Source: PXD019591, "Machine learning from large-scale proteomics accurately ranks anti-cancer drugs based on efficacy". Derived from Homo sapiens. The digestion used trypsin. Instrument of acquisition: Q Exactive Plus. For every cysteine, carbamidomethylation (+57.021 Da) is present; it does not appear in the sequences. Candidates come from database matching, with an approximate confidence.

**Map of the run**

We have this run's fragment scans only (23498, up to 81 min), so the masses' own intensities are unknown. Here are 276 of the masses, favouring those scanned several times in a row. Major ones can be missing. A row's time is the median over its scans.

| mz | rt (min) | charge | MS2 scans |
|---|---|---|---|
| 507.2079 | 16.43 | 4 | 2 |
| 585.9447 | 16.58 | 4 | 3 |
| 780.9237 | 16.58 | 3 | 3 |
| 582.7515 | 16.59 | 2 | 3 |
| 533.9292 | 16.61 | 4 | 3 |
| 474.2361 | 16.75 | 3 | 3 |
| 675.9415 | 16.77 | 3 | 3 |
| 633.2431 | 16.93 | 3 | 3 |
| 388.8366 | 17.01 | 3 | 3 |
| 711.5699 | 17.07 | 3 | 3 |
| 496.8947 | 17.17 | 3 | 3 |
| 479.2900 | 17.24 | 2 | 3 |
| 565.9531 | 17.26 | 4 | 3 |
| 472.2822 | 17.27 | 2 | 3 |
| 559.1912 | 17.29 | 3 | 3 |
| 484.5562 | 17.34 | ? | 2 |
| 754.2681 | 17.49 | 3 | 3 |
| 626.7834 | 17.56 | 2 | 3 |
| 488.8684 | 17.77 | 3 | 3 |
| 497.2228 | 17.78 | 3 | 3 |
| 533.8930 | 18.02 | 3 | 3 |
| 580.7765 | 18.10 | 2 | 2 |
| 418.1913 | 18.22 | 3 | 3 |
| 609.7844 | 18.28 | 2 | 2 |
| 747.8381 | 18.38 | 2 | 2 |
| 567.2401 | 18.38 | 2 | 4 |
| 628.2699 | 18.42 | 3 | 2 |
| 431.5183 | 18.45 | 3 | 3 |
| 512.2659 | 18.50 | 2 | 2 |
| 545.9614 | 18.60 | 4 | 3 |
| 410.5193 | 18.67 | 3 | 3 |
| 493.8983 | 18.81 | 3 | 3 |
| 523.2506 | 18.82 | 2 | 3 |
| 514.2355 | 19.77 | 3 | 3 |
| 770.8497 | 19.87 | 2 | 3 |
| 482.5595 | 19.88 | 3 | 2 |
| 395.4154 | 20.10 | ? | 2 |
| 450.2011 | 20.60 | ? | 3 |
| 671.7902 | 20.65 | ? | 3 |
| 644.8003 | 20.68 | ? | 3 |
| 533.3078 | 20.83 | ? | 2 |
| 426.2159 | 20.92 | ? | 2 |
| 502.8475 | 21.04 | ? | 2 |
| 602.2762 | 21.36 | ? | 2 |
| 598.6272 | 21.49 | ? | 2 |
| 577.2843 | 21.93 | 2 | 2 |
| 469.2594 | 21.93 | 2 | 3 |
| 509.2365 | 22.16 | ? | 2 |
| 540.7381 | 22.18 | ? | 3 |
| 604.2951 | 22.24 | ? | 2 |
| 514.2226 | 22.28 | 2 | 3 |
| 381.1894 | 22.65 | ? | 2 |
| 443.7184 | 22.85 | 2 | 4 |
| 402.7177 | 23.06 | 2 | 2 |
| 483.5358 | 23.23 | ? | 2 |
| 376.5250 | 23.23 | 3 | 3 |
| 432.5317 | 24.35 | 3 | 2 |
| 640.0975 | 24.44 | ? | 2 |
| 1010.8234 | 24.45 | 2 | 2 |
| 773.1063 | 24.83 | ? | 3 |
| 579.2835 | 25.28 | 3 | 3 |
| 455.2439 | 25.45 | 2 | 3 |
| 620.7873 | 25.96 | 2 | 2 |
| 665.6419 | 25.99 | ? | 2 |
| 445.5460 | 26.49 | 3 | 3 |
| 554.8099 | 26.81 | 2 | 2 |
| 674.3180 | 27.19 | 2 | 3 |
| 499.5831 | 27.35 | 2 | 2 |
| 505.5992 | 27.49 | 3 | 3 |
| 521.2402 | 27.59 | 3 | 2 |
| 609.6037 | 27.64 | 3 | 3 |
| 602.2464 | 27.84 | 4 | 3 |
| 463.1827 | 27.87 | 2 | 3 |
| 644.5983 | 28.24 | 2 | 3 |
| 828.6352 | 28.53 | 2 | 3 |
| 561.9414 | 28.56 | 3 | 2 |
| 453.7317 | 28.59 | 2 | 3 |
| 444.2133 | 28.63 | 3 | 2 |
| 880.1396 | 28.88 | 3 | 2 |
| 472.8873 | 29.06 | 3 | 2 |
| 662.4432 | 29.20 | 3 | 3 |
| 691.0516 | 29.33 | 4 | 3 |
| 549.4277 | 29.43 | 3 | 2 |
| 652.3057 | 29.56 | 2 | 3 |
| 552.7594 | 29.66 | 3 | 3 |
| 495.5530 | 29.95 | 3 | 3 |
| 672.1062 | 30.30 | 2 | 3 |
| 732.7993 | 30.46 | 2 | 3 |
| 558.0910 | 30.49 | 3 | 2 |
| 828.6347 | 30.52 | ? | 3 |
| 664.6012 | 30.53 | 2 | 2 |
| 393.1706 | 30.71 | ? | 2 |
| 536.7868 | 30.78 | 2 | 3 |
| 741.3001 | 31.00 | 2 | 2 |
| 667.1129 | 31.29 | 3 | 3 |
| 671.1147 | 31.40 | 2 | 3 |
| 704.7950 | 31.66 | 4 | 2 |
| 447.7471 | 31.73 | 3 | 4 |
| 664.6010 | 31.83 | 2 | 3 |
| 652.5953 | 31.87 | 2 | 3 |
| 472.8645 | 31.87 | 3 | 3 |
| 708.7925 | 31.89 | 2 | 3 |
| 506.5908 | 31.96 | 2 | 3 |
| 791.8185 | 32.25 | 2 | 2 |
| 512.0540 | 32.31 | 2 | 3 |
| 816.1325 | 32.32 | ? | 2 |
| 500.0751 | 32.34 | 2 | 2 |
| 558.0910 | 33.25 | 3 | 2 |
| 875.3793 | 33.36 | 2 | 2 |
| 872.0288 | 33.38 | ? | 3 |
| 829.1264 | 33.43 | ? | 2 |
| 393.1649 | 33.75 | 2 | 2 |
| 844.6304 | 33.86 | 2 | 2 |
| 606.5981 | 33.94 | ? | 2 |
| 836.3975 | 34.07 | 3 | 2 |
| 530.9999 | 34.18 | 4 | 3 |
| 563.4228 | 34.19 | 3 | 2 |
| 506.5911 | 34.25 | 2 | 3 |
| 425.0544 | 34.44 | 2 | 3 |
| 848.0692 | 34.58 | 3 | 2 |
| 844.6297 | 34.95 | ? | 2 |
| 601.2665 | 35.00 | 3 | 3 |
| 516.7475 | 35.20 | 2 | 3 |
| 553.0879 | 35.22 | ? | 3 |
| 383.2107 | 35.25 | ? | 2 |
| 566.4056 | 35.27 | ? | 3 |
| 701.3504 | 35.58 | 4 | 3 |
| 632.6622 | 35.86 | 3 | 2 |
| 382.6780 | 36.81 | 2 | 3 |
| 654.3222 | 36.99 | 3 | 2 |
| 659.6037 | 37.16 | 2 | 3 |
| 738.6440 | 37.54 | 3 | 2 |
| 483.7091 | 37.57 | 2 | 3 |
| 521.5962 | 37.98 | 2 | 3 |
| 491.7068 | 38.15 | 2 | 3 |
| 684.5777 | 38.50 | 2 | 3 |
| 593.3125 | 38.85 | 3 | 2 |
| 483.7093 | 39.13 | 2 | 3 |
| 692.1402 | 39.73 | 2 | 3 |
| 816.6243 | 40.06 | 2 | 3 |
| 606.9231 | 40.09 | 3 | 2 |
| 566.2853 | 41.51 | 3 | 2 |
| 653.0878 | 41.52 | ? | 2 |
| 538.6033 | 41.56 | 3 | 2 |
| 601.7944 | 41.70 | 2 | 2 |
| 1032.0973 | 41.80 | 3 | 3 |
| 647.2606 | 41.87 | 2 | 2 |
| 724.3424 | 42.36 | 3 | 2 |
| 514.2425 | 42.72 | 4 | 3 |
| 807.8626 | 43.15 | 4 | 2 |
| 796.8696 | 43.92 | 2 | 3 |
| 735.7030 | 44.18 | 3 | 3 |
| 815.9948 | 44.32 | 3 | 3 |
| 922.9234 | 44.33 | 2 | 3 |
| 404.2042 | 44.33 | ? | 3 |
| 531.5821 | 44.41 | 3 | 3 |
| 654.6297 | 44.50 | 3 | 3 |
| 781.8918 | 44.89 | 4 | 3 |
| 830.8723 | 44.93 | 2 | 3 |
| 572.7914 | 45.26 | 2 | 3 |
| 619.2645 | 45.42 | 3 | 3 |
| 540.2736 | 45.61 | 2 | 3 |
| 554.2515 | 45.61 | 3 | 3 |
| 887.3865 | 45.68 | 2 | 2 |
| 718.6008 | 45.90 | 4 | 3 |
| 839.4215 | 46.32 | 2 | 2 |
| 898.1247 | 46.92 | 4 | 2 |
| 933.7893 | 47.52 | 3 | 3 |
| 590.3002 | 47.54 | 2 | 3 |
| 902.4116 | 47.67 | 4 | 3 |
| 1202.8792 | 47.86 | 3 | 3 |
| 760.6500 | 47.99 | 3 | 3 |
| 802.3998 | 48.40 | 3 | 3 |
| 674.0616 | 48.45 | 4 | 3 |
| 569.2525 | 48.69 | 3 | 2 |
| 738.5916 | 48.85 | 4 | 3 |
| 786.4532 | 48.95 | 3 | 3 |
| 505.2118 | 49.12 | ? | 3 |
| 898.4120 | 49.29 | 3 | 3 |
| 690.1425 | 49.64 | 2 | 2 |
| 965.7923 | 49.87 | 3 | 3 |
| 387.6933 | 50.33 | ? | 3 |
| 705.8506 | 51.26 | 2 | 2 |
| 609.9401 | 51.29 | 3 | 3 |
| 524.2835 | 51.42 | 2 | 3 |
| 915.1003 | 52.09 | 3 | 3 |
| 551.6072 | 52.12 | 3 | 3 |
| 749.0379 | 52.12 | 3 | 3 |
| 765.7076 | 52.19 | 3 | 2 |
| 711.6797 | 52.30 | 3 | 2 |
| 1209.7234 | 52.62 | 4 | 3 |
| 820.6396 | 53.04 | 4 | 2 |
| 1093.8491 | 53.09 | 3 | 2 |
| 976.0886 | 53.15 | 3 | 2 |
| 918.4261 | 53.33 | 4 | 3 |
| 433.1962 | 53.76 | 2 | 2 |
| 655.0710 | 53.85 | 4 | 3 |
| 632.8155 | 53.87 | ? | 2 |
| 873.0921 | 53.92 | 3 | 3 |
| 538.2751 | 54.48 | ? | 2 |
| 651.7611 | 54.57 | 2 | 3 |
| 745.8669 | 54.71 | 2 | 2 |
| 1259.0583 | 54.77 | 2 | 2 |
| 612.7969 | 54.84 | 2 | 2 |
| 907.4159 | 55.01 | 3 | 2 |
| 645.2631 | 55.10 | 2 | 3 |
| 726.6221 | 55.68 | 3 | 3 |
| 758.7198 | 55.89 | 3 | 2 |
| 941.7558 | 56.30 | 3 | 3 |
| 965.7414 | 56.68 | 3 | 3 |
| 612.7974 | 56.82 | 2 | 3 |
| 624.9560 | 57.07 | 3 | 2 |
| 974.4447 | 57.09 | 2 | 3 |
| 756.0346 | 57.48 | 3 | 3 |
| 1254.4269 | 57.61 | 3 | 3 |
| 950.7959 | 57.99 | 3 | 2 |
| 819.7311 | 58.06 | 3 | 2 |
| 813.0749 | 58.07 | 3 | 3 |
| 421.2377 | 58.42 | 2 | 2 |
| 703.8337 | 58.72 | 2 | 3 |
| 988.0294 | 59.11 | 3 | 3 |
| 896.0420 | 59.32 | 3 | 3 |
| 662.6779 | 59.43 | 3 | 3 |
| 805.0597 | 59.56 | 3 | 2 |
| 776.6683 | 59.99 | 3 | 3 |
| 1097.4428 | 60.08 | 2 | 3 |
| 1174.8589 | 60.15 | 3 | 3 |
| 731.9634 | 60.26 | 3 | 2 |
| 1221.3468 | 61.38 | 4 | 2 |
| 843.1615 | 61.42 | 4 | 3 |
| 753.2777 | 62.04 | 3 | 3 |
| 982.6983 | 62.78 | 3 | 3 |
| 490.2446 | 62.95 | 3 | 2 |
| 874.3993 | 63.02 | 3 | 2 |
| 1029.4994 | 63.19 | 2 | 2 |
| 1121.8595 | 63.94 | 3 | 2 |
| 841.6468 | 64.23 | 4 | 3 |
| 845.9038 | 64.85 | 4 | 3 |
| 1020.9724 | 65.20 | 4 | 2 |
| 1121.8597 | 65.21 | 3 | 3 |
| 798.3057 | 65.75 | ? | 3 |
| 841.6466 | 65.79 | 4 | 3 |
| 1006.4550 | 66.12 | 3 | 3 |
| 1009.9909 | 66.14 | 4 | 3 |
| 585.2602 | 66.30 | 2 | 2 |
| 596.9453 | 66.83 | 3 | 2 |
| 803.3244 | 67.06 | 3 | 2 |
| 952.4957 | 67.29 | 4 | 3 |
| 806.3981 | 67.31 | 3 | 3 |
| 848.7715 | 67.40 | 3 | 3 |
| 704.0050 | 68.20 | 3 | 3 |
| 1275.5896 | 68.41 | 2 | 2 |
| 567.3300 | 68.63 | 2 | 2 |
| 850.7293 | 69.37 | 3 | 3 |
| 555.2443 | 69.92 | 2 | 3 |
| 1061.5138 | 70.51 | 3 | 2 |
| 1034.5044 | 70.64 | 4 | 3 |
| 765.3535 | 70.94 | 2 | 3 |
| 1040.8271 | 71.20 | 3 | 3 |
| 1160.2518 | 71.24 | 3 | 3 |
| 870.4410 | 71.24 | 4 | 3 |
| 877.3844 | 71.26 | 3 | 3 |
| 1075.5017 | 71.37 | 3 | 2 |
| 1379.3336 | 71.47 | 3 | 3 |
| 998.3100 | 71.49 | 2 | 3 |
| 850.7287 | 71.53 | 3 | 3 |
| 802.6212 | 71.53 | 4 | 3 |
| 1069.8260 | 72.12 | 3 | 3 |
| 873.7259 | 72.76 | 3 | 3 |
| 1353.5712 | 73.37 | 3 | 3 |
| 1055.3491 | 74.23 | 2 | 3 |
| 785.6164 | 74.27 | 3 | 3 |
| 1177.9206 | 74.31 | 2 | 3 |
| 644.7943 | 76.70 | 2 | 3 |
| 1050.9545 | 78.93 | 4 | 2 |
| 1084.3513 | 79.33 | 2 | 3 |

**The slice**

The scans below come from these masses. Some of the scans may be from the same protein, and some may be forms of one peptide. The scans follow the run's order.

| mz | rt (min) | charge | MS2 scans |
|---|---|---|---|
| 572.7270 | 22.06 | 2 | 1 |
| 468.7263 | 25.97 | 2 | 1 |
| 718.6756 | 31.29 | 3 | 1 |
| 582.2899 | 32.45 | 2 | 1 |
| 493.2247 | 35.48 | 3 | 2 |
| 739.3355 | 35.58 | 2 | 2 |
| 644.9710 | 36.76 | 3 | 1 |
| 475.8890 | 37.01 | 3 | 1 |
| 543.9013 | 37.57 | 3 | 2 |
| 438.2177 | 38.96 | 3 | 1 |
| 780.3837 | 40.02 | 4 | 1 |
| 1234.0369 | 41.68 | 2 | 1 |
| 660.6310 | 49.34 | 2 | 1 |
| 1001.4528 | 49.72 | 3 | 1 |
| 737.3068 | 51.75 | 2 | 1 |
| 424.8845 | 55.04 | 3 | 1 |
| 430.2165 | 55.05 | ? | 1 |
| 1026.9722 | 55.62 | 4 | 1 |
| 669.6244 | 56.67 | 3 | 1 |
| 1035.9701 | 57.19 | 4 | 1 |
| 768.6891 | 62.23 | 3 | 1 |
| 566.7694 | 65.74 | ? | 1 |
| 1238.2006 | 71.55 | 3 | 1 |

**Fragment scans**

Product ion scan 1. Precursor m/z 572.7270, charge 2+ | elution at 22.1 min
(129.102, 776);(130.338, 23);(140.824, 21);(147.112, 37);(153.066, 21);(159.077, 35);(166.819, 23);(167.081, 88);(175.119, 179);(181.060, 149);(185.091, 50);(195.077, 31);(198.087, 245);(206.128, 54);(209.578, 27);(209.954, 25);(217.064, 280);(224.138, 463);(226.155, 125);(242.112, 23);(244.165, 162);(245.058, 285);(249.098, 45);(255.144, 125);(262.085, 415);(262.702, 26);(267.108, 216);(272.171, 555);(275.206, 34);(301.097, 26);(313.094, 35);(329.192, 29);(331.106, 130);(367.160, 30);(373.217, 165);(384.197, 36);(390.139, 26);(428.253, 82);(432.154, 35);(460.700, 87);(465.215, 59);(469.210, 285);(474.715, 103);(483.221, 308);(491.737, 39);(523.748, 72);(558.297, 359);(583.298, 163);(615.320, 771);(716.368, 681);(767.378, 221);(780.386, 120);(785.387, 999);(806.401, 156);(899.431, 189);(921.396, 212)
Annotated peaks:
| m/z | ion |
|---|---|
| 175.119 | y1 |
| 272.171 | y2 |
| 373.217 | y3 |
| 558.297 | y5 |
| 615.320 | y6 |
| 716.368 | y7 |
| 262.085 | b2 |
| 255.144 | y2-NH3 |
| 785.387 | y8-H3PO4 |
| 899.431 | y9-H3PO4 |
| 198.087 | b2-CH4SO |
| 245.058 | b2-NH3 |
| 331.106 | b3-H3PO4 |
| 432.154 | b4-H3PO4 |
| 159.077 | int(TG) |
Leading candidate: M(+15.99)NS(+79.97)TGGQTPR, probability 0.99
Protein: Protein IWS1 homolog (IWS1, Q96ST2)

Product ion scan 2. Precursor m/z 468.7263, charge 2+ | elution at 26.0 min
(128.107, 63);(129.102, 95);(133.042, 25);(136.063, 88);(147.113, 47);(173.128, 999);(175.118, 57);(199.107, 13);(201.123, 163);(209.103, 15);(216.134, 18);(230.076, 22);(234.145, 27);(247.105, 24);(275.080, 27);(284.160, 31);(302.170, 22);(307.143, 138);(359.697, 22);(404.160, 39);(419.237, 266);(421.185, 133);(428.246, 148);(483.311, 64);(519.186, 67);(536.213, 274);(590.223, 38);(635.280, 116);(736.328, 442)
Annotated peaks:
| m/z | ion |
|---|---|
| 147.113 | y1 |
| 307.143 | y2 |
| 421.185 | y3 |
| 536.213 | y4 |
| 635.280 | y5 |
| 736.328 | y6 |
| 201.123 | b2 |
| 302.170 | b3 |
| 129.102 | y1-H2O |
| 404.160 | y3-NH3 |
| 519.186 | y4-NH3 |
| 284.160 | b3-H2O |
| 173.128 | a2 |
| 230.076 | int(DN) |
| 275.080 | int(NC) |
| 133.042 | immonium C(cam) |
Leading candidate: SITVDNCK, probability 0.99
Protein: Adenylyl cyclase-associated protein 1 (CAP1, Q01518)

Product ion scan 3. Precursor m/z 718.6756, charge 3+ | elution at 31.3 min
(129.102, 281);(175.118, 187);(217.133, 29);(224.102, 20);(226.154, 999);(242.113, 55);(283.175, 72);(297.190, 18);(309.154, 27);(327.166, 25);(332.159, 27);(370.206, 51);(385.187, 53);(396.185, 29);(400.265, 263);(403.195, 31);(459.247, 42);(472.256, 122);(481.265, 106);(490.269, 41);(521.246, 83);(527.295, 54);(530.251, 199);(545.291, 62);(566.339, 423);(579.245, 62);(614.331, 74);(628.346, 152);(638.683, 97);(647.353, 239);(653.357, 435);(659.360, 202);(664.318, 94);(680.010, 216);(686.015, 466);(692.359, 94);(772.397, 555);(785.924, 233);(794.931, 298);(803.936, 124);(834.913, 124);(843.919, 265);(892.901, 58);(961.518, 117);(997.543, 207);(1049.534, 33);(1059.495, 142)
Annotated peaks:
| m/z | ion |
|---|---|
| 175.118 | y1 |
| 400.265 | y3 |
| 664.318 | y5 |
| 579.245 | y9^2+ |
| 892.901 | y15^2+ |
| 242.113 | b3 |
| 370.206 | b4 |
| 614.331 | b6 |
| 772.397 | b8 |
| 997.543 | b10 |
| 566.339 | y5-H3PO4 |
| 1059.495 | y9-H3PO4 |
| 530.251 | y9-H3PO4^2+ |
| 843.919 | y15-H3PO4^2+ |
| 224.102 | b3-H2O |
| 490.269 | b10-H2O^2+ |
| 653.357 | b13-H2O^2+ |
| 686.015 | prec-H3PO4^3+ |
| 226.154 | int(PK) |
| 283.175 | int(GPK) |
| 297.190 | int(APK) |
| 309.154 | int(PQT-H2O) |
| 327.166 | int(PQT) |
| 332.159 | int(PFS) |
| 403.195 | int(PFSA) |
| 628.346 | int(PKPFSA) |
Leading candidate: SGPKPFSAPKPQTS(+79.97)PS(+79.97)PKR, probability 0.85; alternatively SGPKPFSAPKPQT(+79.97)SPS(+79.97)PKR, probability 0.05
Protein: Adenylyl cyclase-associated protein 1 (CAP1, Q01518)

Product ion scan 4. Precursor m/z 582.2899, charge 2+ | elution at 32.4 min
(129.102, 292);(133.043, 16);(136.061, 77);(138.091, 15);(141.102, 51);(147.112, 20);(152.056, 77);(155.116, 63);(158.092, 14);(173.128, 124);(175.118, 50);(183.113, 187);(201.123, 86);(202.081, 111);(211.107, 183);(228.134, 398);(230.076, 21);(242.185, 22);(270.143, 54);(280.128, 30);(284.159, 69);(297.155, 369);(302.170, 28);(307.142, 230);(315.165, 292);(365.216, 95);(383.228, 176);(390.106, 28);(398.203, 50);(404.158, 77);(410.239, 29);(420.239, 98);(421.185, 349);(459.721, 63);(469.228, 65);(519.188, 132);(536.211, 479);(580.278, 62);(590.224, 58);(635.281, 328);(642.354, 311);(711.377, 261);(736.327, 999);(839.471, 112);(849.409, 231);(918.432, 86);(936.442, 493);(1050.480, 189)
Against scan 2, the neutral mass is about 227.13 Da heavier. Recurring here: that scan's y1, y2, y3, y4, y5 and y6.
Annotated peaks:
| m/z | ion |
|---|---|
| 147.112 | y1 |
| 307.142 | y2 |
| 421.185 | y3 |
| 536.211 | y4 |
| 635.281 | y5 |
| 736.327 | y6 |
| 849.409 | y7 |
| 936.442 | y8 |
| 1050.480 | y9 |
| 228.134 | b2 |
| 315.165 | b3 |
| 129.102 | y1-H2O |
| 404.158 | y3-NH3 |
| 519.188 | y4-NH3 |
| 918.432 | y8-H2O |
| 459.721 | y8-H2O^2+ |
| 211.107 | b2-NH3 |
| 297.155 | b3-H2O |
| 410.239 | b4-H2O |
| 173.128 | int(SI-CO) |
| 183.113 | int(SI-H2O) |
| 201.123 | int(SI) |
| 202.081 | int(NS) |
| 230.076 | int(DN) |
| 284.159 | int(SIT-H2O) |
| 302.170 | int(SIT) |
| 390.106 | int(DNC) |
| 133.043 | immonium C(cam) |
Leading candidate: INSITVDNCK, probability 0.99
Protein: Adenylyl cyclase-associated protein 1 (CAP1, Q01518)

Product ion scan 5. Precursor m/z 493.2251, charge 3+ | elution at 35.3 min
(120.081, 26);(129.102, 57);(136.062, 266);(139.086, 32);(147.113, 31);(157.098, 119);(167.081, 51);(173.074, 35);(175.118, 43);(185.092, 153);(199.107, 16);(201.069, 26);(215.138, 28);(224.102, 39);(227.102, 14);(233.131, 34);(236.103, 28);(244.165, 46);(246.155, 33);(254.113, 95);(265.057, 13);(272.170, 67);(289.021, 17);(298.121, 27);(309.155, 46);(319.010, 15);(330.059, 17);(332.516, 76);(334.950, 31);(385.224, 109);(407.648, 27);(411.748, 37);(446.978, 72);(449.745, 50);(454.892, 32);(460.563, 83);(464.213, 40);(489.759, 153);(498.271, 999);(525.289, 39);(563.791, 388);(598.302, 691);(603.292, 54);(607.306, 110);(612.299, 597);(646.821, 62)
Annotated peaks:
| m/z | ion |
|---|---|
| 175.118 | y1 |
| 272.170 | y2 |
| 385.224 | y6^2+ |
| 449.745 | y7^2+ |
| 498.271 | y8^2+ |
| 563.791 | y9^2+ |
| 464.213 | y11^3+ |
| 185.092 | b2 |
| 525.289 | y4-NH3 |
| 489.759 | y8-NH3^2+ |
| 598.302 | y10-H3PO4^2+ |
| 167.081 | b2-H2O |
| 254.113 | b3-H3PO4 |
| 603.292 | b11-H3PO4^2+ |
| 157.098 | a2 |
| 460.563 | prec-H3PO4^3+ |
| 199.107 | int(PE-CO) |
| 227.102 | int(PE) |
| 265.057 | int(PS(+79.97)) |
Leading candidate: SPS(+79.97)MPENLNRPR, probability 0.55; alternatively S(+79.97)PSMPENLNRPR, probability 0.45
Protein: M-phase inducer phosphatase 3 (CDC25C, P30307)

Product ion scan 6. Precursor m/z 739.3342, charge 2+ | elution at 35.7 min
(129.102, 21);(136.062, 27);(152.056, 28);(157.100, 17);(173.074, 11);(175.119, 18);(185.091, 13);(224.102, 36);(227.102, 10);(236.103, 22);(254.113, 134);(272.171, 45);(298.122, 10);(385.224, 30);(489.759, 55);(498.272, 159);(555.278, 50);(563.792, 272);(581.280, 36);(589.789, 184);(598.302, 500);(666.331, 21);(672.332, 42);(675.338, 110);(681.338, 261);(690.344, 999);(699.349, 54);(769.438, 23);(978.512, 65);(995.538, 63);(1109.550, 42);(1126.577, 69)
Annotated peaks:
| m/z | ion |
|---|---|
| 175.119 | y1 |
| 272.171 | y2 |
| 769.438 | y6 |
| 385.224 | y6^2+ |
| 995.538 | y8 |
| 498.272 | y8^2+ |
| 1126.577 | y9 |
| 563.792 | y9^2+ |
| 185.091 | b2 |
| 978.512 | y8-NH3 |
| 489.759 | y8-NH3^2+ |
| 1109.550 | y9-NH3 |
| 555.278 | y9-NH3^2+ |
| 598.302 | y10-H3PO4^2+ |
| 254.113 | b3-H3PO4 |
| 690.344 | prec-H3PO4^2+ |
| 227.102 | int(PE) |
Leading candidate: SPS(+79.97)MPENLNRPR, probability 0.98
Protein: M-phase inducer phosphatase 3 (CDC25C, P30307)

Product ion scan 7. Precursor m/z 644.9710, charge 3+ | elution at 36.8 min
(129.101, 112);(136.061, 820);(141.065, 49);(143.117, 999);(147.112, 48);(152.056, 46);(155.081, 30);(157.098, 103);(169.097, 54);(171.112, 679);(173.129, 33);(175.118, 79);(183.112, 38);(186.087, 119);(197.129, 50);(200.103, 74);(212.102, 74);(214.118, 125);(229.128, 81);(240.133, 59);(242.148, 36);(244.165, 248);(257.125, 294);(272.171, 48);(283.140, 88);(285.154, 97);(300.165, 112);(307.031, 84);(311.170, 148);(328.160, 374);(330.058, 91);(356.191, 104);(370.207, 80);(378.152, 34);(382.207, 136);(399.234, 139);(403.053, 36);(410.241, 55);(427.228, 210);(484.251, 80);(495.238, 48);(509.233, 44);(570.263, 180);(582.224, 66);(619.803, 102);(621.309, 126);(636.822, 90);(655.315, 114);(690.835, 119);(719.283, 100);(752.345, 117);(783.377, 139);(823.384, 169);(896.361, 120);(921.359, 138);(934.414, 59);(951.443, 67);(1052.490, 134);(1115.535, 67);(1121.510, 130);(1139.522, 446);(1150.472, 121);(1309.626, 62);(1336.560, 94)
Annotated peaks:
| m/z | ion |
|---|---|
| 147.112 | y1 |
| 244.165 | y2 |
| 582.224 | y5 |
| 719.283 | y6 |
| 921.359 | y8 |
| 1150.472 | y10 |
| 1336.560 | y12 |
| 171.112 | b2 |
| 129.101 | y1-H2O |
| 157.098 | y3-H3PO4^2+ |
| 370.207 | y4-H3PO4 |
| 484.251 | y5-H3PO4 |
| 621.309 | y6-H3PO4 |
| 752.345 | y7-H3PO4 |
| 823.384 | y8-H3PO4 |
| 951.443 | y9-H3PO4 |
| 1052.490 | y10-H3PO4 |
| 1139.522 | y11-H3PO4 |
| 570.263 | y11-H3PO4^2+ |
| 619.803 | y12-H3PO4^2+ |
| 1309.626 | y13-H3PO4 |
| 655.315 | y13-H3PO4^2+ |
| 690.835 | y14-H3PO4^2+ |
| 783.377 | y17-H3PO4^2+ |
| 143.117 | a2 |
| 186.087 | int(GGA) |
| 200.103 | int(QA) |
| 214.118 | int(VGG) |
| 242.148 | int(AAV) |
| 257.125 | int(GGAA) |
| 285.154 | int(VGGA) |
Leading candidate: AVVGGAAAVSTQAMHNGS(+79.97)PK, probability 0.99
Protein: Leucine-rich repeat and calponin homology domain-containing protein 4 (LRCH4, O75427)

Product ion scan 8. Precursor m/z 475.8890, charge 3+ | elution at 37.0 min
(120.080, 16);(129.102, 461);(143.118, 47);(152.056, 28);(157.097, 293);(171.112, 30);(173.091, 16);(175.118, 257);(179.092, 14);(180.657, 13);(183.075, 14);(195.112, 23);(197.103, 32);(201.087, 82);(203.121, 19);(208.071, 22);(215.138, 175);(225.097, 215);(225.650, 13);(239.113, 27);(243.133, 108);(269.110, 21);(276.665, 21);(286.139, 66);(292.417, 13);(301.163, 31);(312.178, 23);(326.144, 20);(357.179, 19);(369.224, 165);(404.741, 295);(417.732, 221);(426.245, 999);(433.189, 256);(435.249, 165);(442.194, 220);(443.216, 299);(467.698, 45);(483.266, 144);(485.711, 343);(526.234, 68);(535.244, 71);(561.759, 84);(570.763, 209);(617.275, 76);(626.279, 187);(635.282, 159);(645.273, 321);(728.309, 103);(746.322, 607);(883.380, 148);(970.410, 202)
Annotated peaks:
| m/z | ion |
|---|---|
| 175.118 | y1 |
| 312.178 | y2 |
| 443.216 | y3 |
| 645.273 | y5 |
| 746.322 | y6 |
| 883.380 | y7 |
| 442.194 | y7^2+ |
| 970.410 | y8 |
| 485.711 | y8^2+ |
| 535.244 | y9^2+ |
| 570.763 | y10^2+ |
| 635.282 | y11^2+ |
| 157.097 | b1 |
| 286.139 | b2 |
| 357.179 | b3 |
| 626.279 | b11^2+ |
| 728.309 | y6-H2O |
| 433.189 | y7-H2O^2+ |
| 526.234 | y9-H2O^2+ |
| 561.759 | y10-H2O^2+ |
| 617.275 | b11-H2O^2+ |
| 129.102 | a1 |
| 143.118 | int(AV-CO) |
| 171.112 | int(AV) |
| 173.091 | int(EA-CO) |
| 183.075 | int(EA-H2O) |
| 197.103 | int(SH-CO) |
| 201.087 | int(EA) |
| 225.097 | int(SH) |
| 239.113 | int(HT) |
| 326.144 | int(SHT) |
Leading candidate: (+43.01)-LEAVSHTSDMHR, probability 0.85; alternatively another sequence or form, probability 0.15
Protein: Adenylyl cyclase-associated protein 1 (CAP1, Q01518)

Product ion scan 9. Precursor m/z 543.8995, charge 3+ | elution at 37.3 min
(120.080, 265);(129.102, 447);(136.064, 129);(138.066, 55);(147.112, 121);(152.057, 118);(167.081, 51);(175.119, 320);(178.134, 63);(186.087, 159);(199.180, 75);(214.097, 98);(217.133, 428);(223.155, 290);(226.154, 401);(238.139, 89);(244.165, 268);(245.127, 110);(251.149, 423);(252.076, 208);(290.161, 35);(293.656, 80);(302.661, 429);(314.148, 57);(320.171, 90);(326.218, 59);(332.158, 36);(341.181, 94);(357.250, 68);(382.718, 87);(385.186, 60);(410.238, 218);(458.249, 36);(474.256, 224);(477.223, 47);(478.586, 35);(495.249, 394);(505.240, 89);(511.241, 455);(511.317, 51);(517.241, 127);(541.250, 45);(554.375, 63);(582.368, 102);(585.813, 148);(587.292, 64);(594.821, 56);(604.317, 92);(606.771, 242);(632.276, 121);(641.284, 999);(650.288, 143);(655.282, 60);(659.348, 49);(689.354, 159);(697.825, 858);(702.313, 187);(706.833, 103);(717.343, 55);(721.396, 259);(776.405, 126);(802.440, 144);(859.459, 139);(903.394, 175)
Annotated peaks:
| m/z | ion |
|---|---|
| 175.119 | y1 |
| 238.139 | y4^2+ |
| 604.317 | y5 |
| 302.661 | y5^2+ |
| 477.223 | y8^2+ |
| 541.250 | y9^2+ |
| 606.771 | y10^2+ |
| 251.149 | b2 |
| 458.249 | y4-NH3 |
| 587.292 | y5-NH3 |
| 293.656 | y5-H2O^2+ |
| 702.313 | y6-NH3 |
| 641.284 | y11-H3PO4^2+ |
| 697.825 | y12-H3PO4^2+ |
| 320.171 | b3-H3PO4 |
| 223.155 | a2 |
| 511.241 | prec-H3PO4^3+ |
| 120.080 | immonium F |
Leading candidate: HLS(+79.97)MQSFDESGRR, probability 0.99
Protein: Ninein (NIN, Q8N4C6)

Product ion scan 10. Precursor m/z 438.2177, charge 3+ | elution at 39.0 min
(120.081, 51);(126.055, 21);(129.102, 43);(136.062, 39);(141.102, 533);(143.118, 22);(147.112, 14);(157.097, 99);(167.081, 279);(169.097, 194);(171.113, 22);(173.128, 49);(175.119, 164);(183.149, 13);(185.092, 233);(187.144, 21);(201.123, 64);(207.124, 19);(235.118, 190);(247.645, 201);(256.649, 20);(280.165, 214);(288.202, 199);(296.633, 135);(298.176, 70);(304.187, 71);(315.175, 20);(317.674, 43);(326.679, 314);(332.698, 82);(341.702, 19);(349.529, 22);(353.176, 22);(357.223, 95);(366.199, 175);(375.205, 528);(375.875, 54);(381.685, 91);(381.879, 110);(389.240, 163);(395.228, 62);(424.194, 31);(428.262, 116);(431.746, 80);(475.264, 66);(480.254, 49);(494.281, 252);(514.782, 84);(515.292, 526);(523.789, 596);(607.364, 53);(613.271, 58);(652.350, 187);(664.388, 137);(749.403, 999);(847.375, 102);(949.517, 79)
Annotated peaks:
| m/z | ion |
|---|---|
| 175.119 | y1 |
| 288.202 | y2 |
| 613.271 | y5 |
| 847.375 | y7 |
| 424.194 | y7^2+ |
| 169.097 | b2 |
| 353.176 | b4 |
| 357.223 | y3-H3PO4 |
| 428.262 | y4-H3PO4 |
| 515.292 | y5-H3PO4 |
| 652.350 | y6-H3PO4 |
| 326.679 | y6-H3PO4^2+ |
| 749.403 | y7-H3PO4 |
| 375.205 | y7-H3PO4^2+ |
| 431.746 | y8-H3PO4^2+ |
| 949.517 | y9-H3PO4 |
| 475.264 | y9-H3PO4^2+ |
| 523.789 | y10-H3PO4^2+ |
| 141.102 | a2 |
| 157.097 | int(PS-CO) |
| 167.081 | int(PS-H2O) |
| 173.128 | int(SL-CO) |
| 185.092 | int(PS) |
| 201.123 | int(SL) |
| 207.124 | int(PH-CO) |
| 235.118 | int(PH) |
| 280.165 | int(PSL-H2O) |
| 298.176 | int(PSL) |
| 395.228 | int(PPSL) |
Leading candidate: APPSLPHSAS(+79.97)LR, probability 0.90; alternatively APPSLPHS(+79.97)ASLR, probability 0.10
Protein: Isoform 2 of Ras GTPase-activating protein nGAP (RASAL2, Q9UJF2-2) (or a close relative)

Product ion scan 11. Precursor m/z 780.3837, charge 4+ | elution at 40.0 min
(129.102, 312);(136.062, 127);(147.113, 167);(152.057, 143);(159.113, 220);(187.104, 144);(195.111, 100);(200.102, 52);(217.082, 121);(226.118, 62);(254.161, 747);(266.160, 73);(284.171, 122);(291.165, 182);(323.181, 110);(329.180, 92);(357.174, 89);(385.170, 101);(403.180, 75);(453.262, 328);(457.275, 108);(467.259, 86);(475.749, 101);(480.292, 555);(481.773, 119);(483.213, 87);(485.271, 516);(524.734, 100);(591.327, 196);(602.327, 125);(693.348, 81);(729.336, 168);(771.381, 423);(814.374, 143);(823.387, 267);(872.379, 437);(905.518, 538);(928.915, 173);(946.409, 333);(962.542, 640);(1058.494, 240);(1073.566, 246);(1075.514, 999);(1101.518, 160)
Annotated peaks:
| m/z | ion |
|---|---|
| 147.113 | y1 |
| 284.171 | y2 |
| 480.292 | y4 |
| 905.518 | y8 |
| 453.262 | y8^2+ |
| 962.542 | y9 |
| 481.773 | y9^2+ |
| 254.161 | b2 |
| 729.336 | b12^2+ |
| 872.379 | b15^2+ |
| 928.915 | b16^2+ |
| 129.102 | y1-H2O |
| 266.160 | y2-H2O |
| 591.327 | y5-NH3 |
| 1073.566 | y10-NH3 |
| 323.181 | b3-H2O |
| 483.213 | b4-H2O |
| 693.348 | b6-H2O |
| 475.749 | b8-H2O^2+ |
| 823.387 | b15-H3PO4^2+ |
| 200.102 | int(AQ) |
| 226.118 | int(PQ) |
| 329.180 | int(NIT) |
Leading candidate: RPSCPLKEPS(+79.97)PQN(+0.98)GNITAQGPSIQPVHK, probability 0.50; alternatively RPSCPLKEPS(+79.97)PQNGN(+0.98)ITAQGPSIQPVHK, probability 0.35
Protein: Ras association domain-containing protein 4 (RASSF4, Q9H2L5)

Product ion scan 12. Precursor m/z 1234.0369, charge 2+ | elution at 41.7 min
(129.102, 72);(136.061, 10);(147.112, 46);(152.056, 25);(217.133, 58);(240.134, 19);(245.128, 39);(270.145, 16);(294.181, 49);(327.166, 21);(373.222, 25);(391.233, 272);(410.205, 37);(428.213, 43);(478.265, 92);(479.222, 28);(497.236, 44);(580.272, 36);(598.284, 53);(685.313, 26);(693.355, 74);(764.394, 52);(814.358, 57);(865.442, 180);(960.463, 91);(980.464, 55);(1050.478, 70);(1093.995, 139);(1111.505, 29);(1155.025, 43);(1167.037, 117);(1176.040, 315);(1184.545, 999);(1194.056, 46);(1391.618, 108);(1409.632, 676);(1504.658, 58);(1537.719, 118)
Annotated peaks:
| m/z | ion |
|---|---|
| 147.112 | y1 |
| 294.181 | y2 |
| 391.233 | y3 |
| 478.265 | y4 |
| 693.355 | y6 |
| 764.394 | y7 |
| 865.442 | y8 |
| 980.464 | y9 |
| 1111.505 | y10 |
| 1409.632 | y13 |
| 1537.719 | y14 |
| 1050.478 | y20^2+ |
| 1093.995 | y21^2+ |
| 129.102 | y1-H2O |
| 373.222 | y3-H2O |
| 1391.618 | y13-H2O |
| 270.145 | b3-H3PO4 |
| 327.166 | b4-H3PO4 |
| 428.213 | b5-H3PO4 |
| 960.463 | b10-H3PO4 |
| 1504.658 | b15-H3PO4 |
| 217.133 | int(PF-CO) |
| 245.128 | int(PF) |
Leading candidate: S(+79.97)ISGTSTSEKPNSMDTANTSPFK, probability 0.75; alternatively SIS(+79.97)GTSTSEKPNSMDTANTSPFK, probability 0.20
Protein: Isoform 2 of Ras GTPase-activating protein nGAP (RASAL2, Q9UJF2-2) (or a close relative)

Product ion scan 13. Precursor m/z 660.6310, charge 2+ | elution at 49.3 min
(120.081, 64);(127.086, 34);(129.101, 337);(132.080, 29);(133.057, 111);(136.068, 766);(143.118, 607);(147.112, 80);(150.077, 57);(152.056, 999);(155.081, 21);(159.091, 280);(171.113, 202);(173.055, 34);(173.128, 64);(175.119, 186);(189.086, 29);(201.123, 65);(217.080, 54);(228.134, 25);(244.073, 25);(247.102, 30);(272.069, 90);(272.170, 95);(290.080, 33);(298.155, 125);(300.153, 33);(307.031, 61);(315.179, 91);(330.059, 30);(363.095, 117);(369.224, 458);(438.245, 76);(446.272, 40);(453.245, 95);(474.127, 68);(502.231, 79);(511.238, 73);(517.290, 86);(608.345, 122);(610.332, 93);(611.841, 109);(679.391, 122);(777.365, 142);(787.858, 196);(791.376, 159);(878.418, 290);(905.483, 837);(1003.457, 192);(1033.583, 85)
Annotated peaks: none
Leading candidate: unknown

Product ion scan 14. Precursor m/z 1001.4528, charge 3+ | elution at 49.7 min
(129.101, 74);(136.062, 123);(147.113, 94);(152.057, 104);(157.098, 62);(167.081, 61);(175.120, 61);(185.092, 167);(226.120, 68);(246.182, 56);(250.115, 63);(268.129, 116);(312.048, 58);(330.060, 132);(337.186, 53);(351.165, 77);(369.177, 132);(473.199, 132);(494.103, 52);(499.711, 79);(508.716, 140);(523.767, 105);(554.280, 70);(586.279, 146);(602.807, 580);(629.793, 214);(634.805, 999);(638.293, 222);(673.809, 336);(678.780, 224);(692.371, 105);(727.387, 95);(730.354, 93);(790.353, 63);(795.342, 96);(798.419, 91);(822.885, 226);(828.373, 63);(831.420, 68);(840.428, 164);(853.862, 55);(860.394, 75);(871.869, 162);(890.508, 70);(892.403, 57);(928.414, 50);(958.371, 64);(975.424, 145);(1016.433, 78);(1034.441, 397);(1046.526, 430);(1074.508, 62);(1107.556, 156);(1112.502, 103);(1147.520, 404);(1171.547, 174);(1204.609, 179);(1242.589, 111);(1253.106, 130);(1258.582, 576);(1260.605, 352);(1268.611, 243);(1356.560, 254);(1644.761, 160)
Annotated peaks:
| m/z | ion |
|---|---|
| 147.113 | y1 |
| 246.182 | y2 |
| 958.371 | y8 |
| 1356.560 | y12 |
| 678.780 | y12^2+ |
| 871.869 | y16^2+ |
| 928.414 | y17^2+ |
| 1034.441 | b11 |
| 1147.520 | b12 |
| 1260.605 | b13 |
| 129.101 | y1-H2O |
| 860.394 | y8-H3PO4 |
| 975.424 | y9-H3PO4 |
| 1074.508 | y10-H3PO4 |
| 1258.582 | y12-H3PO4 |
| 629.793 | y12-H3PO4^2+ |
| 1644.761 | y16-H3PO4 |
| 822.885 | y16-H3PO4^2+ |
| 226.120 | b2-NH3 |
| 473.199 | b10-H2O^2+ |
| 1016.433 | b11-H2O |
| 508.716 | b11-H2O^2+ |
| 1242.589 | b13-H2O |
Leading candidate: NKDSGSDTASAIIPSTTPSVDSDDES(+79.97)VVK, probability 0.50; alternatively NKDSGSDTASAIIPSTTPSVDS(+79.97)DDESVVK, probability 0.40
Protein: Rab11 family-interacting protein 1 (RAB11FIP1, Q6WKZ4)

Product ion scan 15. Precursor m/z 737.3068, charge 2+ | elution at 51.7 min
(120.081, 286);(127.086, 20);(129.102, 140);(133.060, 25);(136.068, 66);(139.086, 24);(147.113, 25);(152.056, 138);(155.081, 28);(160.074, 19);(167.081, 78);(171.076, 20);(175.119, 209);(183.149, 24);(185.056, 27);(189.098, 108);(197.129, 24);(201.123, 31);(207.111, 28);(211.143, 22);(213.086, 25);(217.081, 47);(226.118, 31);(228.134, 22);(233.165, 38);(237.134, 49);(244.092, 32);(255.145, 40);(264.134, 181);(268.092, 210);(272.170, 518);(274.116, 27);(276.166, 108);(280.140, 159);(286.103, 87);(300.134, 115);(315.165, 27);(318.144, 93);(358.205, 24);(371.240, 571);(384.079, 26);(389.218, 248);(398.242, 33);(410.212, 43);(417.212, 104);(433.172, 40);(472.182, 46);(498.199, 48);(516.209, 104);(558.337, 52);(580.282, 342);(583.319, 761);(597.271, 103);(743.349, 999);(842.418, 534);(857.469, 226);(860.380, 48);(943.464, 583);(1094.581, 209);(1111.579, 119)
Annotated peaks:
| m/z | ion |
|---|---|
| 175.119 | y1 |
| 272.170 | y2 |
| 371.240 | y3 |
| 583.319 | y5 |
| 743.349 | y6 |
| 842.418 | y7 |
| 943.464 | y8 |
| 217.081 | b2 |
| 384.079 | b3 |
| 255.145 | y2-NH3 |
| 580.282 | y10-H3PO4^2+ |
| 286.103 | b3-H3PO4 |
| 433.172 | b4-H3PO4 |
| 197.129 | int(VP) |
| 201.123 | int(TV) |
| 213.086 | int(PD) |
| 472.182 | int(VCPD) |
| 120.081 | immonium F |
Leading candidate: DTS(+79.97)FTVCPDVPR, probability 0.98
Protein: M-phase inducer phosphatase 3 (CDC25C, P30307)

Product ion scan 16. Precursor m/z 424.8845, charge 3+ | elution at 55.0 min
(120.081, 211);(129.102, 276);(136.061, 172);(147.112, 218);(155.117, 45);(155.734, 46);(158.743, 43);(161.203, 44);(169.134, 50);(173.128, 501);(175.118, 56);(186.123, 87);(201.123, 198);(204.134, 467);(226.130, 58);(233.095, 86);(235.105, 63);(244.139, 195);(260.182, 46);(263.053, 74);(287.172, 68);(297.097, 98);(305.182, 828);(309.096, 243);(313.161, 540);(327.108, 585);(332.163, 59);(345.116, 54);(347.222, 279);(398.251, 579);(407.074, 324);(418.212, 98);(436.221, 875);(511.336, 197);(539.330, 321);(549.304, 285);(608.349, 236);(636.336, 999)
Annotated peaks:
| m/z | ion |
|---|---|
| 147.112 | y1 |
| 204.134 | y2 |
| 305.182 | y3 |
| 436.221 | y4 |
| 549.304 | y5 |
| 636.336 | y6 |
| 244.139 | b2 |
| 129.102 | y1-H2O |
| 186.123 | y2-H2O |
| 287.172 | y3-H2O |
| 418.212 | y4-H2O |
| 226.130 | b2-H2O |
| 313.161 | b3-H3PO4 |
| 539.330 | b5-H3PO4 |
| 173.128 | int(LS-CO) |
| 201.123 | int(LS) |
| 233.095 | int(MT) |
| 332.163 | int(SLM) |
Leading candidate: RSS(+79.97)LLSLMTGK, probability 0.85; alternatively RS(+79.97)SLLSLMTGK, probability 0.10
Protein: Rab11 family-interacting protein 1 (RAB11FIP1, Q6WKZ4)

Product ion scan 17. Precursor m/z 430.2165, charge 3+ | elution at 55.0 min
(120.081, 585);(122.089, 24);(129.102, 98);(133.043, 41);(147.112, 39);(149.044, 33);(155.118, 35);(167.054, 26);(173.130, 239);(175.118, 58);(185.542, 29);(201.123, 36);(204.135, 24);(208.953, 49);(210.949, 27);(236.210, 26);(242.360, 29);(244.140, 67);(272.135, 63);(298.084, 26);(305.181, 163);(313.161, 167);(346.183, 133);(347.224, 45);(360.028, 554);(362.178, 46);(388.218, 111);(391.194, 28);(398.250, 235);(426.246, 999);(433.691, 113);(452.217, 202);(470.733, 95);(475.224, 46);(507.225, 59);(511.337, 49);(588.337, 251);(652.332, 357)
Relative to scan 16, the neutral mass is about 16.00 Da heavier. The peaks in common include that scan's b2, y1, y2 and y3. Moved by the same mass: scan 16's y4 to 452.217, y6 to 652.332.
Annotated peaks:
| m/z | ion |
|---|---|
| 147.112 | y1 |
| 204.135 | y2 |
| 305.181 | y3 |
| 452.217 | y4 |
| 652.332 | y6 |
| 244.140 | b2 |
| 129.102 | y1-H2O |
| 388.218 | y4-CH4SO |
| 588.337 | y6-CH4SO |
| 313.161 | b3-H3PO4 |
| 426.246 | b4-H3PO4 |
Leading candidate: RSS(+79.97)LLSLM(+15.99)TGK, probability 0.90; alternatively RS(+79.97)SLLSLM(+15.99)TGK, probability 0.05
Protein: Rab11 family-interacting protein 1 (RAB11FIP1, Q6WKZ4)

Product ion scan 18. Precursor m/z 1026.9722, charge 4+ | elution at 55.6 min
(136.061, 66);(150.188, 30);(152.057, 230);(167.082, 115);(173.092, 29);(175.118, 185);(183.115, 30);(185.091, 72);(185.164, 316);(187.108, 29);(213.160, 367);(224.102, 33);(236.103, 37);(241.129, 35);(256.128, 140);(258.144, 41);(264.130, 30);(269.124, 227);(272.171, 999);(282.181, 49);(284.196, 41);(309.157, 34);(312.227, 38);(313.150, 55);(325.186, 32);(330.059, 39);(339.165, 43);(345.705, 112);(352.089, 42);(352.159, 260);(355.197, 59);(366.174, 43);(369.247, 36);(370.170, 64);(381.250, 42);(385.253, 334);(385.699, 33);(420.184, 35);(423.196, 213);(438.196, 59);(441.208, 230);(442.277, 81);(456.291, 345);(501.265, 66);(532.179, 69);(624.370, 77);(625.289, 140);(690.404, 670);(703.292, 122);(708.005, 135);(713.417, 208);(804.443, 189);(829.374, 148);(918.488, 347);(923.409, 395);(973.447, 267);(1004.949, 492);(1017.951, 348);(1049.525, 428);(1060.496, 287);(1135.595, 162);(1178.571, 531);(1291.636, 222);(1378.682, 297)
Annotated peaks:
| m/z | ion |
|---|---|
| 175.118 | y1 |
| 272.171 | y2 |
| 385.253 | y3 |
| 456.291 | y4 |
| 690.404 | y6 |
| 345.705 | y6^2+ |
| 804.443 | y7 |
| 918.488 | y8 |
| 1049.525 | y9 |
| 1178.571 | y10 |
| 1378.682 | y12 |
| 213.160 | b2 |
| 312.227 | b3 |
| 369.247 | b4 |
| 713.417 | b8 |
| 624.370 | b7-H2O |
| 1135.595 | b13-H2O |
| 185.164 | a2 |
| 167.082 | int(PS-H2O) |
| 173.092 | int(TA) |
| 185.091 | int(PS) |
| 187.108 | int(SV) |
| 258.144 | int(SVA) |
| 269.124 | int(PGN) |
| 282.181 | int(AIP) |
| 325.186 | int(VAPG) |
| 352.089 | int(S(+79.97)PS) |
| 355.197 | int(SVAP) |
| 370.170 | int(PGNT) |
| 441.208 | int(PGNTA) |
Leading candidate: IVVGSSVAPGNTAPS(+79.97)PSSPTS(+79.97)PTSDATTSLEMNNPHAIPR, probability 0.10; alternatively IVVGSSVAPGNTAPSPSS(+79.97)PTS(+79.97)PTSDATTSLEMNNPHAIPR, probability 0.10; alternatively IVVGSSVAPGNTAPS(+79.97)PSSPTSPTS(+79.97)DATTSLEMNNPHAIPR, probability 0.05; alternatively IVVGSSVAPGNTAPSPSS(+79.97)PTSPTS(+79.97)DATTSLEMNNPHAIPR, probability 0.05; alternatively another sequence or form, probability 0.70
Protein: Protein numb homolog (NUMB, P49757), if the peptide is right

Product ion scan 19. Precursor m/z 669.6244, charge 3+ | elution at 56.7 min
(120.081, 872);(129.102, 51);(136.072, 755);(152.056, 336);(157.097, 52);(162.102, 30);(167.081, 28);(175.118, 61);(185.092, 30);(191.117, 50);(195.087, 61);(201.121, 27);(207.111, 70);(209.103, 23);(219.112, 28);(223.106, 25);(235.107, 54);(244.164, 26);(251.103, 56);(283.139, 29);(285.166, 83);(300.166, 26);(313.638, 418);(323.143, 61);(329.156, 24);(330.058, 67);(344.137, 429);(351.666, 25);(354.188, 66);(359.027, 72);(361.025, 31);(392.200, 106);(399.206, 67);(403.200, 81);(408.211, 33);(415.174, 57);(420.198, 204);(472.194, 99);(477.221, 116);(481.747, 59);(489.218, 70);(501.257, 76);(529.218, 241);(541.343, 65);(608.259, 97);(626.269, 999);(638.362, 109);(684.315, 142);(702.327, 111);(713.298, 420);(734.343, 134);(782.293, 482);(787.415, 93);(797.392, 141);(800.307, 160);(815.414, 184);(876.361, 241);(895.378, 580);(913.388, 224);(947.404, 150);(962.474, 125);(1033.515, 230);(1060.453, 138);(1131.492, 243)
Annotated peaks:
| m/z | ion |
|---|---|
| 344.137 | y3 |
| 415.174 | y4 |
| 472.194 | y5 |
| 529.218 | y6 |
| 626.269 | y7 |
| 313.638 | y7^2+ |
| 713.298 | y8 |
| 876.361 | y9 |
| 947.404 | y10 |
| 285.166 | b2 |
| 800.307 | b7 |
| 913.388 | b8 |
| 1060.453 | b9 |
| 1131.492 | b10 |
| 354.188 | b3-H3PO4 |
| 501.257 | b4-H3PO4 |
| 702.327 | b7-H3PO4 |
| 782.293 | b7-H2O |
| 351.666 | b7-H3PO4^2+ |
| 815.414 | b8-H3PO4 |
| 895.378 | b8-H2O |
| 408.211 | b8-H3PO4^2+ |
| 962.474 | b9-H3PO4 |
| 481.747 | b9-H3PO4^2+ |
| 1033.515 | b10-H3PO4 |
| 157.097 | int(SP-CO) |
| 167.081 | int(SP-H2O) |
| 185.092 | int(SP) |
| 191.117 | int(FA-CO) |
| 195.087 | int(HG) |
| 201.121 | int(SL) |
| 207.111 | int(AY-CO) |
| 209.103 | int(AH) |
| 219.112 | int(FA) |
| 223.106 | int(YS-CO) |
| 235.107 | int(AY) |
| 251.103 | int(YS) |
| 283.139 | int(PGGA) |
| 323.143 | int(GGAH) |
| 420.198 | int(PGGAH) |
| 477.221 | int(PGGAHG) |
| 120.081 | immonium F |
Leading candidate: RQS(+79.97)FGGSLFAYSPGGAHGM, probability 0.98
Protein: AT-rich interactive domain-containing protein 3A (ARID3A, Q99856)

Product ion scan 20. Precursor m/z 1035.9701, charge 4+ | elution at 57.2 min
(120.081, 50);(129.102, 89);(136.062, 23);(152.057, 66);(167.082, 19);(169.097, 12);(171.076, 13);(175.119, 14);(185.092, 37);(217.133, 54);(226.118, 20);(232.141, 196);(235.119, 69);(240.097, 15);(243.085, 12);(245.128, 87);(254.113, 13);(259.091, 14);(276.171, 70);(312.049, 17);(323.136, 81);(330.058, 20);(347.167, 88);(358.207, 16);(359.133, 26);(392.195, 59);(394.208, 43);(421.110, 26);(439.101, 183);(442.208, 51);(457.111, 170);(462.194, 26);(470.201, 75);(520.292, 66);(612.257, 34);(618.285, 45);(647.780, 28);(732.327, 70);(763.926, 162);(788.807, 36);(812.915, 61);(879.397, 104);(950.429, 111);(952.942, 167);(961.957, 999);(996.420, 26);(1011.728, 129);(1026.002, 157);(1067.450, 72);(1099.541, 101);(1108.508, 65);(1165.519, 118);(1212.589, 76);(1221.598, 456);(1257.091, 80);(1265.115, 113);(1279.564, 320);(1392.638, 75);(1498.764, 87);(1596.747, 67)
Annotated peaks:
| m/z | ion |
|---|---|
| 175.119 | y1 |
| 232.141 | y2 |
| 347.167 | y3 |
| 462.194 | y4 |
| 618.285 | y6 |
| 732.327 | y7 |
| 879.397 | y8 |
| 950.429 | y9 |
| 1108.508 | y11 |
| 1165.519 | y12 |
| 1279.564 | y13 |
| 1392.638 | y14 |
| 961.957 | y19^2+ |
| 1026.002 | y20^2+ |
| 1099.541 | y21^2+ |
| 1221.598 | y23^2+ |
| 1265.115 | y24^2+ |
| 240.097 | b2 |
| 421.110 | b3 |
| 952.942 | y19-H2O^2+ |
| 1212.589 | y23-H2O^2+ |
| 323.136 | b3-H3PO4 |
| 470.201 | b4-H3PO4 |
| 996.420 | b8-H3PO4 |
| 1067.450 | b9-H3PO4 |
| 167.082 | int(SP-H2O) |
| 169.097 | int(PA) |
| 185.092 | int(SP) |
| 217.133 | int(FP-CO) |
| 235.119 | int(PH) |
| 245.128 | int(FP) |
| 276.171 | int(FK) |
| 392.195 | int(PFF) |
| 394.208 | int(PPAQ) |
| 520.292 | int(PFFK) |
| 120.081 | immonium F |
Leading candidate: (-17.03)-QQT(+79.97)FPHYEASSATTSPFFKPPAQHLNGSAAFNGVDDGR, probability 0.95
Protein: Protein numb homolog (NUMB, P49757)

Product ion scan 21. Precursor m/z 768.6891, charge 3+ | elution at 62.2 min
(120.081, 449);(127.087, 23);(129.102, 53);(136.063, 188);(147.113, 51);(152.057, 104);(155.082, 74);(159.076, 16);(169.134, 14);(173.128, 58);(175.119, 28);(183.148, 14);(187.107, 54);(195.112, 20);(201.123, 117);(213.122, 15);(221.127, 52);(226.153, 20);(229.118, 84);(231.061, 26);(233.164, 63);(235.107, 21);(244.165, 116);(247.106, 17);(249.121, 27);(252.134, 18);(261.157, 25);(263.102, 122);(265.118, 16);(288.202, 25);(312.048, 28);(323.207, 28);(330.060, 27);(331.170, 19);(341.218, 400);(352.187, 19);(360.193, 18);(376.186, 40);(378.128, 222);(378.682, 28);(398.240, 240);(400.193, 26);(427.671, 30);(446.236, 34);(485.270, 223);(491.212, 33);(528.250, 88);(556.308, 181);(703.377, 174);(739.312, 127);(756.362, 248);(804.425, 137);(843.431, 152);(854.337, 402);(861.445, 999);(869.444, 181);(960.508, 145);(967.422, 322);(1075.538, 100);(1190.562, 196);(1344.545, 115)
Annotated peaks:
| m/z | ion |
|---|---|
| 147.113 | y1 |
| 244.165 | y2 |
| 341.218 | y3 |
| 398.240 | y4 |
| 485.270 | y5 |
| 556.308 | y6 |
| 703.377 | y7 |
| 352.187 | y7^2+ |
| 804.425 | y8 |
| 861.445 | y9 |
| 960.508 | y10 |
| 1075.538 | y11 |
| 1190.562 | y12 |
| 331.170 | b3 |
| 739.312 | b6 |
| 854.337 | b7 |
| 427.671 | b7^2+ |
| 967.422 | b8 |
| 1344.545 | b11 |
| 129.102 | y1-H2O |
| 226.153 | y2-H2O |
| 323.207 | y3-H2O |
| 843.431 | y9-H2O |
| 400.193 | b4-H3PO4 |
| 528.250 | b5-H3PO4 |
| 756.362 | b7-H3PO4 |
| 378.682 | b7-H3PO4^2+ |
| 869.444 | b8-H3PO4 |
| 127.087 | int(GP-CO) |
| 155.082 | int(GP) |
| 159.076 | int(GT) |
| 195.112 | int(PP) |
| 201.123 | int(LD-CO) |
| 221.127 | int(TF-CO) |
| 229.118 | int(LD) |
| 231.061 | int(DD) |
| 233.164 | int(LF-CO) |
| 235.107 | int(FD-CO) |
| 249.121 | int(TF) |
| 252.134 | int(GPP) |
| 261.157 | int(LF) |
| 263.102 | int(FD) |
| 376.186 | int(DLF) |
| 378.128 | int(FDD) |
| 491.212 | int(DLFD) |
| 120.081 | immonium F |
Leading candidate: SSRS(+79.97)QLDLFDDVGTFASGPPK, probability 0.90; alternatively SS(+79.97)RSQLDLFDDVGTFASGPPK, probability 0.10
Protein: ADP-ribosylation factor GTPase-activating protein 2 (ARFGAP2, Q8N6H7)

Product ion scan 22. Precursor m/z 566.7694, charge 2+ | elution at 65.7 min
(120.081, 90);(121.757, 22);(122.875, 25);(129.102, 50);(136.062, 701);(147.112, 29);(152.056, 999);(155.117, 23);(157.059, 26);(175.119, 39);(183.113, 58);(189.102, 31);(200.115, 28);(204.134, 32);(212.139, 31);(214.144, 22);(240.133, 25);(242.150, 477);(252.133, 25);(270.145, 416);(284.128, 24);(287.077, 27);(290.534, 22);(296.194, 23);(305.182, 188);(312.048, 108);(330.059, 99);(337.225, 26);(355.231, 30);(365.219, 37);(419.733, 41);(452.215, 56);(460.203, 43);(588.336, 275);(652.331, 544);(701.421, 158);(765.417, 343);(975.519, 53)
Against scan 17, the neutral mass is about 156.10 Da lighter. Shared peaks include scan 17's y1, y2, y3, y4 and y6.
Annotated peaks:
| m/z | ion |
|---|---|
| 147.112 | y1 |
| 204.134 | y2 |
| 305.182 | y3 |
| 452.215 | y4 |
| 652.331 | y6 |
| 765.417 | y7 |
| 129.102 | y1-H2O |
| 588.336 | y6-CH4SO |
| 701.421 | y7-CH4SO |
| 157.059 | b2-H3PO4 |
| 270.145 | b3-H3PO4 |
Leading candidate: SS(+79.97)LLSLM(+15.99)TGK, probability 0.75; alternatively S(+79.97)SLLSLM(+15.99)TGK, probability 0.20
Protein: Rab11 family-interacting protein 1 (RAB11FIP1, Q6WKZ4)

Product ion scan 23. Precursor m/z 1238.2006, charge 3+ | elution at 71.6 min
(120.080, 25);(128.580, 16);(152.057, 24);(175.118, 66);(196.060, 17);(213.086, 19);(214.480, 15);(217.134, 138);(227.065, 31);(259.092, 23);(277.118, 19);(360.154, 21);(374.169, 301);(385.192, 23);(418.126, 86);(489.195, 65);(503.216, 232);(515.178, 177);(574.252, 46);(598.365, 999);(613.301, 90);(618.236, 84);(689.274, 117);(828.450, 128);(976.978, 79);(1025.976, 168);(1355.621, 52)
Annotated peaks:
| m/z | ion |
|---|---|
| 175.118 | y1 |
| 598.365 | y5 |
| 1025.976 | y19^2+ |
| 418.126 | b3 |
| 515.178 | b4 |
| 213.086 | int(DP) |
| 259.092 | int(EE) |
| 277.118 | int(FE) |
| 360.154 | int(DPF) |
| 374.169 | int(PFE) |
| 385.192 | int(PGMV) |
| 489.195 | int(EDPF) |
| 503.216 | int(PFEE) |
| 574.252 | int(PFEEA) |
| 613.301 | int(PGMVLD) |
| 689.274 | int(PFEEAD) |
| 120.080 | immonium F |
Leading candidate: (+42.01)-MEDPFEEADQPTTEPGMVLDSVEAGDTT(+79.97)PPTKR, probability 0.40; alternatively (+42.01)-MEDPFEEADQPTTEPGMVLDS(+79.97)VEAGDTTPPTKR, probability 0.15; alternatively (+42.01)-MEDPFEEADQPTTEPGMVLDSVEAGDT(+79.97)TPPTKR, probability 0.05; alternatively another sequence or form, probability 0.40
Protein: Phosphatase and actin regulator 4 (PHACTR4, Q8IZ21), if the peptide is right

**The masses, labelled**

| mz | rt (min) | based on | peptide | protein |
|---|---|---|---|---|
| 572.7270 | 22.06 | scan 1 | M(+15.99)NS(+79.97)TGGQTPR | IWS1 |
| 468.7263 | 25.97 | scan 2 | SITVDNCK | CAP1 |
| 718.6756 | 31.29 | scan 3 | SGPKPFSAPKPQTS(+79.97)PS(+79.97)PKR (site uncertain) | CAP1 |
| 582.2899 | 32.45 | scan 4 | INSITVDNCK | CAP1 |
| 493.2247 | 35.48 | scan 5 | SPS(+79.97)MPENLNRPR (site uncertain) | CDC25C |
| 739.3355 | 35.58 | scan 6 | SPS(+79.97)MPENLNRPR | CDC25C |
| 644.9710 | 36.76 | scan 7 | AVVGGAAAVSTQAMHNGS(+79.97)PK | LRCH4 |
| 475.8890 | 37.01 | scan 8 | (+43.01)-LEAVSHTSDMHR | CAP1 |
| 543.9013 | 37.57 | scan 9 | HLS(+79.97)MQSFDESGRR | NIN |
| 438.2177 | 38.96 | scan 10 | APPSLPHSAS(+79.97)LR (site uncertain) | RASAL2 (or a close relative) |
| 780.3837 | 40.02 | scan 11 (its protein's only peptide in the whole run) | RPSCPLKEPS(+79.97)PQN(+0.98)GNITAQGPSIQPVHK (uncertain) | RASSF4 (rests on one peptide) |
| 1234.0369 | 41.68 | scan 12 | S(+79.97)ISGTSTSEKPNSMDTANTSPFK (site uncertain) | RASAL2 (or a close relative) |
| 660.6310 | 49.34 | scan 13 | not assigned | - |
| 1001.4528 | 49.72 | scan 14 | NKDSGSDTASAIIPSTTPSVDSDDES(+79.97)VVK (site uncertain) | RAB11FIP1 |
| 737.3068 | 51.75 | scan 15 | DTS(+79.97)FTVCPDVPR | CDC25C |
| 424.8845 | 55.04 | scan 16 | RSS(+79.97)LLSLMTGK (site uncertain) | RAB11FIP1 |
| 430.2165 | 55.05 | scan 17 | RSS(+79.97)LLSLM(+15.99)TGK (site uncertain) | RAB11FIP1 |
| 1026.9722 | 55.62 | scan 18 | IVVGSSVAPGNTAPS(+79.97)PSSPTS(+79.97)PTSDATTSLEMNNPHAIPR (only a guess) | NUMB, if the peptide is right |
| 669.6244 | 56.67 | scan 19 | RQS(+79.97)FGGSLFAYSPGGAHGM | ARID3A |
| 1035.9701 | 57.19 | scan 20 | (-17.03)-QQT(+79.97)FPHYEASSATTSPFFKPPAQHLNGSAAFNGVDDGR | NUMB |
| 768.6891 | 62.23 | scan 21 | SSRS(+79.97)QLDLFDDVGTFASGPPK (site uncertain) | ARFGAP2 |
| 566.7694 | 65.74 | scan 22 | SS(+79.97)LLSLM(+15.99)TGK (site uncertain) | RAB11FIP1 |
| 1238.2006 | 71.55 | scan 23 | (+42.01)-MEDPFEEADQPTTEPGMVLDSVEAGDTT(+79.97)PPTKR (only a guess) | PHACTR4, if the peptide is right |

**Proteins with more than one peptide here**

- Scans 2, 3, 4 and 8: 4 peptides of Adenylyl cyclase-associated protein 1 (CAP1, Q01518). These scans cover residues 18-29, 295-313 and 367-376 of its 475 residues.
- Scans 5, 6 and 15: 2 peptides of M-phase inducer phosphatase 3 (CDC25C, P30307). These scans cover residues 36-47 and 214-225 of its 473 residues.
- Scans 10 and 12: 2 peptides of Isoform 2 of Ras GTPase-activating protein nGAP (RASAL2, Q9UJF2-2). These scans cover residues 164-186 and 1025-1036 of its 1280 residues. Each could also come from a close relative.
- Scans 14, 16, 17 and 22: 3 peptides of Rab11 family-interacting protein 1 (RAB11FIP1, Q6WKZ4). These scans cover residues 181-209 and 433-443 of its 1283 residues.